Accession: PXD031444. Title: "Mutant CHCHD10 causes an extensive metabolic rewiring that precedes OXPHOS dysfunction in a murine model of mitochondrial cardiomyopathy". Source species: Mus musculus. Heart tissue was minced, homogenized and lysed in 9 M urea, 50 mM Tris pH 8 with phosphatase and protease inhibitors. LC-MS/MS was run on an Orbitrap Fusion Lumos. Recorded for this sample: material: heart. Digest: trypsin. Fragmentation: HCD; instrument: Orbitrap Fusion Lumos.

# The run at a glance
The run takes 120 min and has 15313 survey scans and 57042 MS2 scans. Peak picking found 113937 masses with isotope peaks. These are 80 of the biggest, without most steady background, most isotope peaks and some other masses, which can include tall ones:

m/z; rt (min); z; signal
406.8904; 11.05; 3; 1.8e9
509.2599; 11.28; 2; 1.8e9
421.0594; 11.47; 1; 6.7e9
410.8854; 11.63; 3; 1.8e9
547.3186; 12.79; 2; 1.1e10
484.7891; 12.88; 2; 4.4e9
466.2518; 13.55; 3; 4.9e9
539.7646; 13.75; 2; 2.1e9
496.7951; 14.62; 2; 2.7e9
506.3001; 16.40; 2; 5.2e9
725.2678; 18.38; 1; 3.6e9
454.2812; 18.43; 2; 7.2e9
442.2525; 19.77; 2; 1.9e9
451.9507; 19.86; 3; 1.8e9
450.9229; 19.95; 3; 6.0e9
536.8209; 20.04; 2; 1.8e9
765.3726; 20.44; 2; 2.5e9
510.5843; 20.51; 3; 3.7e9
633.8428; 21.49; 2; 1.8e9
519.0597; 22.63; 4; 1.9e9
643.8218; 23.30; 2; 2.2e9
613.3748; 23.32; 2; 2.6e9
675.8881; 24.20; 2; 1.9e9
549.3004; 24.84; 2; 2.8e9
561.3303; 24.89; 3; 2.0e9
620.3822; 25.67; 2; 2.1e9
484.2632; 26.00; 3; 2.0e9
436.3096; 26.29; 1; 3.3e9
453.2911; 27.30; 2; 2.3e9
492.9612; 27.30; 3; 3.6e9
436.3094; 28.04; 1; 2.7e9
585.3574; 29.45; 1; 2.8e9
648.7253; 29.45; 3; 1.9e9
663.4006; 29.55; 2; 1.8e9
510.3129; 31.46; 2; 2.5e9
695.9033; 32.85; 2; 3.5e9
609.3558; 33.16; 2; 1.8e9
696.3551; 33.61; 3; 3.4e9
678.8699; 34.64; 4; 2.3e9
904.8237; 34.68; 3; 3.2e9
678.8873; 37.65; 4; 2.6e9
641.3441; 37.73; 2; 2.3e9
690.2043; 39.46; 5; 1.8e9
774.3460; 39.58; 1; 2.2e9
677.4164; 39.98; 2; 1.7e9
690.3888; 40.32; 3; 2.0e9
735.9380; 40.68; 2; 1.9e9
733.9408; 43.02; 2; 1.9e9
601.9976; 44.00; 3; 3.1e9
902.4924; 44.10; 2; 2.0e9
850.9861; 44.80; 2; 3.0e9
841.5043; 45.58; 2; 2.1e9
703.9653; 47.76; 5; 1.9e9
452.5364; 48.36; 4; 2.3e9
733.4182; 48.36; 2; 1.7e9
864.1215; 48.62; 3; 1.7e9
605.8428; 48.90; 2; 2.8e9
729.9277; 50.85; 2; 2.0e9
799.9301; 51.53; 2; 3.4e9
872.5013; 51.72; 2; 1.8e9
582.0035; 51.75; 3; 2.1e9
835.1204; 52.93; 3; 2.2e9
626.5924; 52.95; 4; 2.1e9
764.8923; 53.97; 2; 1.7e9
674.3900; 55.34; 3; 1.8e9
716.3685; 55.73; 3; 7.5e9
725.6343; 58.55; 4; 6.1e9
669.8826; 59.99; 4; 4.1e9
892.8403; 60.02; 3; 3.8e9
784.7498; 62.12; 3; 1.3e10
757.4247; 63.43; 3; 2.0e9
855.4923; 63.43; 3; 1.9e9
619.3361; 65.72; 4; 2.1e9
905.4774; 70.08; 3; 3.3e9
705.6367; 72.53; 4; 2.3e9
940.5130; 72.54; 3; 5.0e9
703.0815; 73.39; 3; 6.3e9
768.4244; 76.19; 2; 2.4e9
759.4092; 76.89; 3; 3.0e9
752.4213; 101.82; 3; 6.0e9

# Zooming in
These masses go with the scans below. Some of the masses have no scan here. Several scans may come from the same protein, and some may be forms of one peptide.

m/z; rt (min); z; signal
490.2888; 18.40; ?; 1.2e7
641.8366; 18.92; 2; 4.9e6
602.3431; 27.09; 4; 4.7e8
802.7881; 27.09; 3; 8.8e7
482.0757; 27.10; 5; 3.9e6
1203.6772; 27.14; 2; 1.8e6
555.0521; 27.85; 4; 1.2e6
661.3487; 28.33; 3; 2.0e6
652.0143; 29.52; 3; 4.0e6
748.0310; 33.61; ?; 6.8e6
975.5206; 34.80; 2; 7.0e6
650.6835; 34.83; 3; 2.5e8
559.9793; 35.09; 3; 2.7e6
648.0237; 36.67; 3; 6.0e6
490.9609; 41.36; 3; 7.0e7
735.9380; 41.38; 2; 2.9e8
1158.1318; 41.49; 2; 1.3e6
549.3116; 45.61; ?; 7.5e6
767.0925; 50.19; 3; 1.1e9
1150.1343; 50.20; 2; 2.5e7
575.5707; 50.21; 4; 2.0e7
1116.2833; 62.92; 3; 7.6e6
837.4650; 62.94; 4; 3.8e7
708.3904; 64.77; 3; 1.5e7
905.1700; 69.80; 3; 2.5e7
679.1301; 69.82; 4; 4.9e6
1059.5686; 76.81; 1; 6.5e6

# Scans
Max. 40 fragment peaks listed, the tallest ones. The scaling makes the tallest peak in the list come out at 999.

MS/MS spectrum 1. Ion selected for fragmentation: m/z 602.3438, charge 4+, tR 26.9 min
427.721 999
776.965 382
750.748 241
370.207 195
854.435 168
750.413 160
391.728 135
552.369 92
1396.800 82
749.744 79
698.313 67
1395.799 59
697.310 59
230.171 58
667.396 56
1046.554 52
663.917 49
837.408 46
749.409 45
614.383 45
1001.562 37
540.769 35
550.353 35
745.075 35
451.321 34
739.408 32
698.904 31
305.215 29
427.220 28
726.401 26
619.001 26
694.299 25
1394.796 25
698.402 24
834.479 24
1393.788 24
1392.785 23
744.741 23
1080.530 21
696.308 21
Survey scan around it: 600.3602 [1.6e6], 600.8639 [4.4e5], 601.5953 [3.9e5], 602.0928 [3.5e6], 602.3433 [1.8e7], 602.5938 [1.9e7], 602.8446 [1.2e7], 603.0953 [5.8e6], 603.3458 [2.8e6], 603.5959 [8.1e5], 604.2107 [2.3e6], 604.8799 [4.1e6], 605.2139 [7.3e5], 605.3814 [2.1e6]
Putative peptide: (tmtpro)-RYDDPEVQK(tmtpro)DTK(tmtpro), 0.99
Ion assignments: {"y1": 451.321, "y2": 552.369, "y3": 667.396, "y4(2+)": 550.353, "y5(2+)": 614.383, "y6(2+)": 663.917, "y8(2+)": 776.965, "y9(2+)": 834.479, "b3": 739.408, "b3(2+)": 370.207, "b4": 854.435, "b4(2+)": 427.721, "b6": 1080.530, "b6(2+)": 540.769, "b10(3+)": 619.001, "b4-17": 837.408, "int PEVQK(tmtpro)D": 1001.562, "whole tag": 305.215}

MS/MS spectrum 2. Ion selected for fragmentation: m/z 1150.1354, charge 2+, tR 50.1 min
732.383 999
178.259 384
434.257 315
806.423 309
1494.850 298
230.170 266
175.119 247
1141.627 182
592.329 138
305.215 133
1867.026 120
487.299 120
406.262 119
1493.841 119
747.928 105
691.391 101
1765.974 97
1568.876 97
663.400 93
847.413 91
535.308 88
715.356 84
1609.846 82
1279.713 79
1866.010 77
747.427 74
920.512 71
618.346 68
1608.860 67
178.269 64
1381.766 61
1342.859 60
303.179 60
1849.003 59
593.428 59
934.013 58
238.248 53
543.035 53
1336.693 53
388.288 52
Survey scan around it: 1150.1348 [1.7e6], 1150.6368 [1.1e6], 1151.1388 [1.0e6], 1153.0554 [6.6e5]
Putative peptide: (tmtpro)-ETGVDLTK(tmtpro)DNMALQR, 0.99
Ion assignments: {"y1": 175.119, "y2": 303.179, "y4": 487.299, "y5": 618.346, "y6": 732.383, "y7": 847.413, "y8": 1279.713, "y10": 1493.841, "y10(2+)": 747.427, "y11": 1608.860, "y14": 1866.010, "b1": 434.257, "b2": 535.308, "b3": 592.329, "b4": 691.391, "b5": 806.423, "y6-17": 715.356, "y14-17": 1849.003, "a1": 406.262, "a4": 663.400, "parent-17(2+)": 1141.627, "whole tag": 305.215, "y10(2+) M+1": 747.928, "y14 M+1": 1867.026}

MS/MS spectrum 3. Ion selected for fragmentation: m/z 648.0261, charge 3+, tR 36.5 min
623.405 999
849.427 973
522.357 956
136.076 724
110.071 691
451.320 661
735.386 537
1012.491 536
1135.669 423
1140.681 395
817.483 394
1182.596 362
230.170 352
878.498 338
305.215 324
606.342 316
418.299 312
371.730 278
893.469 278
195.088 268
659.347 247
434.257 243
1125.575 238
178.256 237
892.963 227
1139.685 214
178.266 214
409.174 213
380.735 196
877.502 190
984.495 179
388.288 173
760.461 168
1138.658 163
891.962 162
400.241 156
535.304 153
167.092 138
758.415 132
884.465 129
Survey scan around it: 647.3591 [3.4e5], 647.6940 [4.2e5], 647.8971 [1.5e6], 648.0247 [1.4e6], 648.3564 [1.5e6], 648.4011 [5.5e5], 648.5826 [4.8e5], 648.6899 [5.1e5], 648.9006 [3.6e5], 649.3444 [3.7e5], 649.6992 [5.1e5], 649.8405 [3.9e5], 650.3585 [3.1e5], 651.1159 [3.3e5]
Putative peptide: (tmtpro)-ETAENYLGHTAK(tmtpro), 0.99
Ion assignments: {"y1": 451.320, "y2": 522.357, "y3": 623.405, "y4": 760.461, "y4(2+)": 380.735, "y5": 817.483, "b1": 434.257, "b2": 535.304, "b3": 606.342, "b4": 735.386, "b5": 849.427, "b6": 1012.491, "b7": 1125.575, "b8": 1182.596, "y4-18(2+)": 371.730, "y5-18(2+)": 400.241, "a6": 984.495, "int GH-28": 167.092, "int GH": 195.088, "immonium H": 110.071, "immonium Y": 136.076, "whole tag": 305.215}

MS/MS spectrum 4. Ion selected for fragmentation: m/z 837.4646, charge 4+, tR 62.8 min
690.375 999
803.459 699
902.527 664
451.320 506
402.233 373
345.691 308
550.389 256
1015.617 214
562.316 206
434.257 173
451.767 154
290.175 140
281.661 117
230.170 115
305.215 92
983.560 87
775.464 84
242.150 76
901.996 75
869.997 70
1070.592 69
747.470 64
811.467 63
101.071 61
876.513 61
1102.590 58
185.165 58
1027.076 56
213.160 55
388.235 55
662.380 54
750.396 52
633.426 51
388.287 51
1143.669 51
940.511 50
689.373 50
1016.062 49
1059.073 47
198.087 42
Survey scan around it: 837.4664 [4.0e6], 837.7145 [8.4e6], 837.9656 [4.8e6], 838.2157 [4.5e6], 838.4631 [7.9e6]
Putative peptide: (tmtpro)-EQQIVIQSSGGLSK(tmtpro)DDIENM(ox)VK(tmtpro), 0.99
Ion assignments: {"y1": 451.320, "y2": 550.389, "y4": 811.467, "y5": 940.511, "y10(2+)": 901.996, "y14(2+)": 1059.073, "y15(2+)": 1102.590, "b1": 434.257, "b2": 562.316, "b3": 690.375, "b4": 803.459, "b5": 902.527, "b6": 1015.617, "b7": 1143.669, "y3-64": 633.426, "y4-64": 747.470, "y5-64": 876.513, "y10-64(2+)": 869.997, "y14-64(2+)": 1027.076, "y15-64(2+)": 1070.592, "a3": 662.380, "a4": 775.464, "int IV-28": 185.165, "int IV": 213.160, "int QI": 242.150, "int SK(tmtpro)DD": 750.396, "immonium Q": 101.071, "whole tag": 305.215}

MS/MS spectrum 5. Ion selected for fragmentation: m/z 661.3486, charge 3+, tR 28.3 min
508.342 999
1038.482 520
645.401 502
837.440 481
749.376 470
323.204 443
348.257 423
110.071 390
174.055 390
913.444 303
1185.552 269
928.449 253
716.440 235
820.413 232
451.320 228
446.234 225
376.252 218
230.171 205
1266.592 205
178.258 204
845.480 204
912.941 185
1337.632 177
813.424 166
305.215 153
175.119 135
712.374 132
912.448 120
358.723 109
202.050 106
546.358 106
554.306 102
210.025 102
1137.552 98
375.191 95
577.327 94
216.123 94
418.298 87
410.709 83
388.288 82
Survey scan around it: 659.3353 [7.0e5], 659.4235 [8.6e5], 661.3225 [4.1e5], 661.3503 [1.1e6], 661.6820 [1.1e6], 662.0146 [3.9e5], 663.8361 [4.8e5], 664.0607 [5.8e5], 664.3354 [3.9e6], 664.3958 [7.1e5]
Putative peptide: (tmtpro)-ASNGDAW(diox)VEAHGK(tmtpro), 0.90
Ion assignments: {"y1": 451.320, "y2": 508.342, "y3": 645.401, "y3(2+)": 323.204, "y4": 716.440, "y4(2+)": 358.723, "y5": 845.480, "b1": 376.252, "b3": 577.327, "b5": 749.376, "b6": 820.413, "b7": 1038.482, "b8": 1137.552, "b9": 1266.592, "b10": 1337.632, "a1": 348.257, "immonium H": 110.071, "whole tag": 305.215}

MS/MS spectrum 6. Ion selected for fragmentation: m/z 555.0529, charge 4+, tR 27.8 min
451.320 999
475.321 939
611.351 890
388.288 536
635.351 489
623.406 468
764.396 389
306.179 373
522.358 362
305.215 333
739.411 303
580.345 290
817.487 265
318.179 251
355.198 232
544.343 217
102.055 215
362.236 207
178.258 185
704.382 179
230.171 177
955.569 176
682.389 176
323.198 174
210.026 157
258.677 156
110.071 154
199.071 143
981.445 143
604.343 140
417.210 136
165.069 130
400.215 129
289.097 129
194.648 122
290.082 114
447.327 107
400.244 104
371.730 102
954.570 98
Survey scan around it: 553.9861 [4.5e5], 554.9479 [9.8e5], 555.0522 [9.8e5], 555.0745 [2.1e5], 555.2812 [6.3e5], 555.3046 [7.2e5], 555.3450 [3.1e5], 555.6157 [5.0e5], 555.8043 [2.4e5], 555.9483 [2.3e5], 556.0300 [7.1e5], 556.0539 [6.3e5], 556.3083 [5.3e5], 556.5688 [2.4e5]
Compared with scan 3, the neutral mass is about 275.13 Da heavier. The peaks in common include that scan's y1, y2, y3 and y5.
Putative peptide: M(ox)K(tmtpro)ETAENYLGHTAK(tmtpro), 0.99
Ion assignments: {"y1": 451.320, "y2": 522.358, "y3": 623.406, "y5": 817.487, "y8(2+)": 604.343, "y10(2+)": 704.382, "b2": 580.345, "b3(2+)": 355.198, "y4-18(2+)": 371.730, "y5-18(2+)": 400.244, "immonium E": 102.055, "immonium H": 110.071, "whole tag": 305.215}

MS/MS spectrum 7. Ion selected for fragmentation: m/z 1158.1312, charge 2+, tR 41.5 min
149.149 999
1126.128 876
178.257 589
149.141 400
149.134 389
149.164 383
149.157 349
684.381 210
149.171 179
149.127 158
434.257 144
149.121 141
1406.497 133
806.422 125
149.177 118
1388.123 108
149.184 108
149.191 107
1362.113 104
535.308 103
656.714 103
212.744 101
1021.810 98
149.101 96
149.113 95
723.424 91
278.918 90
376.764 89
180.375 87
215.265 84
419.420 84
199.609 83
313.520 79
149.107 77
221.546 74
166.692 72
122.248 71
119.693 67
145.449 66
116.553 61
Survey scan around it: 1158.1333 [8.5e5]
Relative to scan 2, this peptide measures about 15.99 Da heavier. Shared peaks include scan 2's b1, b2 and b5.
Putative peptide: (tmtpro)-ETGVDLTK(tmtpro)DNM(ox)ALQR, 0.60
Ion assignments: {"b1": 434.257, "b2": 535.308, "b5": 806.422, "y6-64": 684.381, "parent-64(2+)": 1126.128}

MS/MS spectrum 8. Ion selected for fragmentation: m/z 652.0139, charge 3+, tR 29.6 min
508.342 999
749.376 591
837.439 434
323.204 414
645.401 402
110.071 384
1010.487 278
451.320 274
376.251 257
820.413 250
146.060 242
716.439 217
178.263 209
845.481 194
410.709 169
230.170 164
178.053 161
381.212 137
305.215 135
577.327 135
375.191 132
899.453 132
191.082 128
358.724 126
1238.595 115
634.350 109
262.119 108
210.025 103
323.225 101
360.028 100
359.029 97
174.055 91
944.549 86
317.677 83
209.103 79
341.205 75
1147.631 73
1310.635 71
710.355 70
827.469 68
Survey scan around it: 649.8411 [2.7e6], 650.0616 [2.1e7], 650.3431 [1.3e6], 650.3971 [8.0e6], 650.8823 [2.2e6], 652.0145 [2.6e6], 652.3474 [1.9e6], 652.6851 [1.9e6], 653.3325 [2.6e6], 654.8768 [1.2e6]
Relative to scan 5, the neutral mass is about 28.00 Da lighter. The peaks in common include scan 5's b6, y1, y2, y3, y3(2+), y4, y4(2+) and y5. Shifted by that mass: that scan's b7 to 1010.487, b9 to 1238.595.
Putative peptide: (tmtpro)-ASNGDAW(kyn)VEAHGK(tmtpro), 0.90
Ion assignments: {"y1": 451.320, "y2": 508.342, "y3": 645.401, "y3(2+)": 323.204, "y4": 716.439, "y4(2+)": 358.724, "y5": 845.481, "y6": 944.549, "b1": 376.251, "b3": 577.327, "b4": 634.350, "b5": 749.376, "b6": 820.413, "b7": 1010.487, "b9": 1238.595, "y5-18": 827.469, "int AH": 209.103, "int AW(kyn)": 262.119, "immonium H": 110.071, "whole tag": 305.215}

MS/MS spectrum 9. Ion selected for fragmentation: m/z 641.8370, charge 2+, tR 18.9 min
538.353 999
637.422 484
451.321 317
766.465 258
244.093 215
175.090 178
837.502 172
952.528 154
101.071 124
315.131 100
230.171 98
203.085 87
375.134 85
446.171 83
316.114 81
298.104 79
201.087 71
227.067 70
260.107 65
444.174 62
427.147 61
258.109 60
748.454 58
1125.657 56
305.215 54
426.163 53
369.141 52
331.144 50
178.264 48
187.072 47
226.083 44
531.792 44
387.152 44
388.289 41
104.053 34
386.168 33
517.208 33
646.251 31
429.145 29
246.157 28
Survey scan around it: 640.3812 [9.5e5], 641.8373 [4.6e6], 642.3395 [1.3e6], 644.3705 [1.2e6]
Putative peptide: AMQDAEVSK(tmtpro), 0.99
Ion assignments: {"y1": 451.321, "y2": 538.353, "y3": 637.422, "y4": 766.465, "y5": 837.502, "y6": 952.528, "b2": 203.085, "b3": 331.144, "b4": 446.171, "b5": 517.208, "b6": 646.251, "y4-18": 748.454, "y7-18(2+)": 531.792, "b4-17": 429.145, "a2": 175.090, "int DA": 187.072, "int AE": 201.087, "int QD": 244.093, "int MQ": 260.107, "int DAE-18": 298.104, "int QDA": 315.131, "int DAE": 316.114, "int MQD": 375.134, "int QDAE": 444.174, "immonium Q": 101.071, "immonium M": 104.053, "whole tag": 305.215}

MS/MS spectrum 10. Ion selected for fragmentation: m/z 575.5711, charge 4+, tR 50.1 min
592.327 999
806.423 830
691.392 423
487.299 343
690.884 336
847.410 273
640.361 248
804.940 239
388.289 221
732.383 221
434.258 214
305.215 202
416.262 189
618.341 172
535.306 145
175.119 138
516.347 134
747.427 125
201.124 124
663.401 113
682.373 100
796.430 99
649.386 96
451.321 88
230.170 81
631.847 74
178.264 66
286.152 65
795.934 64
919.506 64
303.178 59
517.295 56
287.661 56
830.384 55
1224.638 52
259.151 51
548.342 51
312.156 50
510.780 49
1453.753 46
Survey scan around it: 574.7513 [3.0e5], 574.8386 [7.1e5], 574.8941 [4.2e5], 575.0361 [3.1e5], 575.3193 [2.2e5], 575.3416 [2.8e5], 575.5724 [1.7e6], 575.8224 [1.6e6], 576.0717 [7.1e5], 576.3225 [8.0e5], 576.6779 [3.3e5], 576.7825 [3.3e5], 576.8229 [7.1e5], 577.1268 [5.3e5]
The same neutral mass as scan 2, at another charge and at about the same time. Recurring here: that scan's b5, y1, y2, y4, y5, y6, y7 and y10(2+).
Putative peptide: (tmtpro)-ETGVDLTK(tmtpro)DNMALQR, 0.99
Ion assignments: {"y1": 175.119, "y2": 303.178, "y3": 416.262, "y4": 487.299, "y5": 618.341, "y6": 732.383, "y7": 847.410, "y8(2+)": 640.361, "y9(2+)": 690.884, "y10(2+)": 747.427, "y11(2+)": 804.940, "b1": 434.258, "b2": 535.306, "b3": 592.327, "b4": 691.392, "b5": 806.423, "b6": 919.506, "y2-17": 286.152, "y7-17": 830.384, "y8-17(2+)": 631.847, "y9-17(2+)": 682.373, "y11-18(2+)": 795.934, "y11-17(2+)": 796.430, "b2-18": 517.295, "a4": 663.401, "int TK(tmtpro)D": 649.386, "whole tag": 305.215}

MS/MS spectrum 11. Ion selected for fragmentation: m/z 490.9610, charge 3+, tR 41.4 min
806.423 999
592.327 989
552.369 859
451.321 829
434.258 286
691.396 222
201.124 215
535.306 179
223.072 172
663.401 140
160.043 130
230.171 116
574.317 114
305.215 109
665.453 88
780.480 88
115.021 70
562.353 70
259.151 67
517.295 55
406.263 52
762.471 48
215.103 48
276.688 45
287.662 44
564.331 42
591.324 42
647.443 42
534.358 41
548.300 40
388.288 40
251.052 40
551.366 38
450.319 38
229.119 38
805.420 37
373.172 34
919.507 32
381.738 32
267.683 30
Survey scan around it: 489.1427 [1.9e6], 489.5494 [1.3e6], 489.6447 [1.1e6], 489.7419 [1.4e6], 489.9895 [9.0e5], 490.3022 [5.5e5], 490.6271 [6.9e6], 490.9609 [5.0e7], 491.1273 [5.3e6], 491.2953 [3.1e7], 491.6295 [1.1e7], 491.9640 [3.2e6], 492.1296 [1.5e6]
Relative to scan 10, this peptide measures about 828.39 Da lighter. Recurring here: scan 10's b1, b2, b3, b4, b5 and b6. Moved by the same mass, divided by the ion's charge: scan 10's y9(2+) to 276.688 (y2(2+) here).
Putative peptide: (tmtpro)-ETGVDLTK(tmtpro), 0.99
Ion assignments: {"y1": 451.321, "y2": 552.369, "y2(2+)": 276.688, "y3": 665.453, "y4": 780.480, "b1": 434.258, "b2": 535.306, "b3": 592.327, "b4": 691.396, "b5": 806.423, "b6": 919.507, "y2-18": 534.358, "y2-18(2+)": 267.683, "y3-18": 647.443, "y4-18": 762.471, "y4-18(2+)": 381.738, "b2-18": 517.295, "b3-18": 574.317, "a1": 406.263, "a3": 564.331, "a4": 663.401, "int DL-28": 201.124, "int VD": 215.103, "int DL": 229.119, "int TGVD": 373.172, "whole tag": 305.215}

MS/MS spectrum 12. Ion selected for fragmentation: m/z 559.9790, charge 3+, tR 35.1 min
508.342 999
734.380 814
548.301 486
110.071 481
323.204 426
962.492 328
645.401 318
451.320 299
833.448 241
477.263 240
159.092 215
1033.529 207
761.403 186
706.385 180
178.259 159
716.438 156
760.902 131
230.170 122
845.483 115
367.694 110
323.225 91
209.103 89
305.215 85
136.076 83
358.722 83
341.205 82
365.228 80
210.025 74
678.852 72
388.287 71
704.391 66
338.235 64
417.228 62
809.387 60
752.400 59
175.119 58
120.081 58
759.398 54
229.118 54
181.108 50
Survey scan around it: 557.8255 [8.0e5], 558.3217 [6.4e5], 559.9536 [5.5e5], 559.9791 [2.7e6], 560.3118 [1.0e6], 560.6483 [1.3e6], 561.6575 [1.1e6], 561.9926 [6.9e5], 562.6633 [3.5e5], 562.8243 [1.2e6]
Relative to scan 8, this peptide measures about 276.10 Da lighter. Recurring here: scan 8's y1, y2, y3, y3(2+), y4, y4(2+) and y5. Moved by the same mass: that scan's b7 to 734.380 (b4 here), b9 to 962.492 (b6 here).
Putative peptide: (tmtpro)-GDAWVEAHGK(tmtpro), 0.99
Ion assignments: {"y1": 451.320, "y2": 508.342, "y3": 645.401, "y3(2+)": 323.204, "y4": 716.438, "y4(2+)": 358.722, "y5": 845.483, "b2": 477.263, "b3": 548.301, "b4": 734.380, "b5": 833.448, "b6": 962.492, "b7": 1033.529, "a4": 706.385, "int AH-28": 181.108, "int AH": 209.103, "int VE": 229.118, "immonium H": 110.071, "immonium W": 159.092, "whole tag": 305.215}

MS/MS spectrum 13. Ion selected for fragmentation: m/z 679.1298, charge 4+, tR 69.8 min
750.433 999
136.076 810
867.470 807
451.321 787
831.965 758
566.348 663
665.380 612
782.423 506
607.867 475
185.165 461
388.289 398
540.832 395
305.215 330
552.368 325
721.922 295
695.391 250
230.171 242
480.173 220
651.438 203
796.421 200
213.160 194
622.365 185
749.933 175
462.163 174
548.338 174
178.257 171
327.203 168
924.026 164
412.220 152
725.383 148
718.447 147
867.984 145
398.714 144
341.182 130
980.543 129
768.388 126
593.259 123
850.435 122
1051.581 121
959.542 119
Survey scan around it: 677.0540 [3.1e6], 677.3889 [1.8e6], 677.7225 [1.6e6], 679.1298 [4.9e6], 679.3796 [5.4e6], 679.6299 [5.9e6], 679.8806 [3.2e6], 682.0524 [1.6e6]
Putative peptide: VINEPTAAALAYGLDK(tmtpro)SEDK(tmtpro), 0.99
Ion assignments: {"y1": 451.321, "y2": 566.348, "y3": 695.391, "y4": 782.423, "y5(2+)": 607.867, "y6(2+)": 665.380, "y7(2+)": 721.922, "y8(2+)": 750.433, "y9(2+)": 831.965, "y11(2+)": 924.026, "y12(2+)": 959.542, "b2": 213.160, "b3": 327.203, "b7": 725.383, "b8": 796.421, "b10": 980.543, "b11": 1051.581, "y2-18": 548.338, "b9-17": 850.435, "a2": 185.165, "int PTAA": 341.182, "int PTAAA": 412.220, "int GLDK(tmtpro)": 718.447, "immonium Y": 136.076, "whole tag": 305.215}

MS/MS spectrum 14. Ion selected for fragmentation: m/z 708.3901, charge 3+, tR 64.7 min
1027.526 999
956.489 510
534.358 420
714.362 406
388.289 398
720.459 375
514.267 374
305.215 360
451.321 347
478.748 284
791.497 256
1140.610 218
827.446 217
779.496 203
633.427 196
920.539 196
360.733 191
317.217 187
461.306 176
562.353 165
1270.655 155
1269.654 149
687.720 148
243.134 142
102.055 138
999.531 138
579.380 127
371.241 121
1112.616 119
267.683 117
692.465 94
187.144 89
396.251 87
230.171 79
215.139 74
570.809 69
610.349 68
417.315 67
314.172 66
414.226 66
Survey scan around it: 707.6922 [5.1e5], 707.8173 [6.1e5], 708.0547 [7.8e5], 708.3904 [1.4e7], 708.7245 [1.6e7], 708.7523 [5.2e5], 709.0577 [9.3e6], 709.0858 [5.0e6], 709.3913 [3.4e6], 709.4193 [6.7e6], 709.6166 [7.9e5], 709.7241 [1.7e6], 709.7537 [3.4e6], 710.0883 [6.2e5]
Putative peptide: SDIGEVILVGGMTRM(ox)PK(tmtpro), 0.40; else SDIGEVILVGGM(ox)TRMPK(tmtpro), 0.10
Ion assignments, assuming the first: {"y1": 451.321, "y7": 1140.610, "y7(2+)": 570.809, "b7": 714.362, "b8": 827.446, "immonium E": 102.055, "whole tag": 305.215}

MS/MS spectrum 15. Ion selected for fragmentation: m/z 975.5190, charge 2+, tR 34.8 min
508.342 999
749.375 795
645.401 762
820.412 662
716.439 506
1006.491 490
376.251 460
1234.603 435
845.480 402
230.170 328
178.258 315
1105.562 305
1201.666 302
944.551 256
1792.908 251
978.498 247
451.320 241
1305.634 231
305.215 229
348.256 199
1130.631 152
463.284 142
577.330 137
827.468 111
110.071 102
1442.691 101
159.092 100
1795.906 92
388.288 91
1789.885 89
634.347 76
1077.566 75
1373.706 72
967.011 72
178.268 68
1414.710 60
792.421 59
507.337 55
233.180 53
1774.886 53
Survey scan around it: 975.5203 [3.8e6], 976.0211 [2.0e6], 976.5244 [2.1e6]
Against scan 8, the neutral mass is about 4.00 Da lighter. Shared peaks include that scan's b5, b6, y1, y2, y3, y4, y5 and y6. Moved by the same mass: that scan's b7 to 1006.491, b9 to 1234.603.
Putative peptide: (tmtpro)-ASNGDAWVEAHGK(tmtpro), 0.99
Ion assignments: {"y1": 451.320, "y2": 508.342, "y3": 645.401, "y4": 716.439, "y5": 845.480, "y6": 944.551, "y7": 1130.631, "y8": 1201.666, "y10": 1373.706, "b1": 376.251, "b2": 463.284, "b3": 577.330, "b4": 634.347, "b5": 749.375, "b6": 820.412, "b7": 1006.491, "b8": 1105.562, "b9": 1234.603, "b10": 1305.634, "b11": 1442.691, "y5-18": 827.468, "a1": 348.256, "a6": 792.421, "a7": 978.498, "a8": 1077.566, "a11": 1414.710, "parent-17(2+)": 967.011, "immonium H": 110.071, "immonium W": 159.092, "whole tag": 305.215}

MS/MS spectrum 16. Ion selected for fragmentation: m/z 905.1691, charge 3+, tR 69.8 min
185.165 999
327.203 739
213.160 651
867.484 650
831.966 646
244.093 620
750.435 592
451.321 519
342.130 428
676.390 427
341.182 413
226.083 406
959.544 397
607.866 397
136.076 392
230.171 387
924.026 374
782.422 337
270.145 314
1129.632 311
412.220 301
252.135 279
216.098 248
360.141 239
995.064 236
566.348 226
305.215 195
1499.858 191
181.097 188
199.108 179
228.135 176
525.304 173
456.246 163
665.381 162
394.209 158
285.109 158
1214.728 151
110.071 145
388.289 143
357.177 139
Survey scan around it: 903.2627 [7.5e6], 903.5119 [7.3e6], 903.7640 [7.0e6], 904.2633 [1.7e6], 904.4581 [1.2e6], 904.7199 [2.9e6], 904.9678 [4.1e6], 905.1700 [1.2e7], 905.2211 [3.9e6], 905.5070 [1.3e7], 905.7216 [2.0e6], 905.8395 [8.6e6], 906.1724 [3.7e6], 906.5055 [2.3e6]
Same neutral mass as scan 13, in a different charge state and at about the same time. Shared peaks include that scan's y2, y4, y5(2+), y6(2+), y8(2+), y9(2+), y11(2+) and y12(2+).
Putative peptide: VINEPTAAALAYGLDK(tmtpro)SEDK(tmtpro), 0.99
Ion assignments: {"y1": 451.321, "y2": 566.348, "y4": 782.422, "y5": 1214.728, "y5(2+)": 607.866, "y6(2+)": 665.381, "y8": 1499.858, "y8(2+)": 750.435, "y9(2+)": 831.966, "y10(2+)": 867.484, "y11(2+)": 924.026, "y12(2+)": 959.544, "y13(2+)": 995.064, "y16(2+)": 1129.632, "b2": 213.160, "b3": 327.203, "b4": 456.246, "a2": 185.165, "int PT-18": 181.097, "int PT": 199.108, "int NE-28": 216.098, "int NE-18": 226.083, "int IN": 228.135, "int NE": 244.093, "int PTA-18": 252.135, "int PTA": 270.145, "int PTAA": 341.182, "int INE": 357.177, "int PTAAA": 412.220, "int PTAAAL": 525.304, "immonium Y": 136.076, "whole tag": 305.215}

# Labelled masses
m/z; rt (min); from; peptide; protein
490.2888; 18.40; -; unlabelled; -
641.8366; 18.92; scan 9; AMQDAEVSK(tmtpro); Hspa9
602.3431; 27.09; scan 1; (tmtpro)-RYDDPEVQK(tmtpro)DTK(tmtpro); Hspa9
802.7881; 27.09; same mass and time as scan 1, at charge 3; (tmtpro)-RYDDPEVQK(tmtpro)DTK(tmtpro); Hspa9
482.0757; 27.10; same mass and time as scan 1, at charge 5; (tmtpro)-RYDDPEVQK(tmtpro)DTK(tmtpro); Hspa9
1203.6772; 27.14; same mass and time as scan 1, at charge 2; (tmtpro)-RYDDPEVQK(tmtpro)DTK(tmtpro); Hspa9
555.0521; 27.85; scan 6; M(ox)K(tmtpro)ETAENYLGHTAK(tmtpro); Hspa9
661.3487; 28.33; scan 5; (tmtpro)-ASNGDAW(diox)VEAHGK(tmtpro); Hspa9
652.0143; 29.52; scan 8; (tmtpro)-ASNGDAW(kyn)VEAHGK(tmtpro); Hspa9
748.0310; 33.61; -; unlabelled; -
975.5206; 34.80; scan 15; (tmtpro)-ASNGDAWVEAHGK(tmtpro); Hspa9
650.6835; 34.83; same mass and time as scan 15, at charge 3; (tmtpro)-ASNGDAWVEAHGK(tmtpro); Hspa9
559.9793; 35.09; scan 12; (tmtpro)-GDAWVEAHGK(tmtpro); Hspa9
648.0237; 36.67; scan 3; (tmtpro)-ETAENYLGHTAK(tmtpro); Hspa9
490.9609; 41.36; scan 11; (tmtpro)-ETGVDLTK(tmtpro); Hspa9
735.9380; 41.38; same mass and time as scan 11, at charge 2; (tmtpro)-ETGVDLTK(tmtpro); Hspa9
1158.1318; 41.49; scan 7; (tmtpro)-ETGVDLTK(tmtpro)DNM(ox)ALQR (uncertain); Hspa9, if the peptide is right
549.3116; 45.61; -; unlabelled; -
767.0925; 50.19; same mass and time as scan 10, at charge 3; (tmtpro)-ETGVDLTK(tmtpro)DNMALQR; Hspa9
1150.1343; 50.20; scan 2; (tmtpro)-ETGVDLTK(tmtpro)DNMALQR; Hspa9
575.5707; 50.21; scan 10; (tmtpro)-ETGVDLTK(tmtpro)DNMALQR; Hspa9
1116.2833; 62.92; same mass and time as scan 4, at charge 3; (tmtpro)-EQQIVIQSSGGLSK(tmtpro)DDIENM(ox)VK(tmtpro); Hspa9
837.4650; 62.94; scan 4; (tmtpro)-EQQIVIQSSGGLSK(tmtpro)DDIENM(ox)VK(tmtpro); Hspa9
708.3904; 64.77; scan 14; SDIGEVILVGGMTRM(ox)PK(tmtpro) (only a guess); Hspa9, if the peptide is right
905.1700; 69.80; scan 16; VINEPTAAALAYGLDK(tmtpro)SEDK(tmtpro); Hspa9
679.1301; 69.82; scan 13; VINEPTAAALAYGLDK(tmtpro)SEDK(tmtpro); Hspa9
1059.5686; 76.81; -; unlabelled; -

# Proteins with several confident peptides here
- Scans 1, 2, 3, 4, 5, 6, 8, 9, 10, 11, 12, 13, 15 and 16: 10 peptides of Stress-70 protein, mitochondrial (Hspa9, P38647). These scans cover residues 127-138, 147-159, 174-187, 219-238, 293-307, 369-377 and 542-563 of its 679 residues. Scans 7 and 14 may belong here too.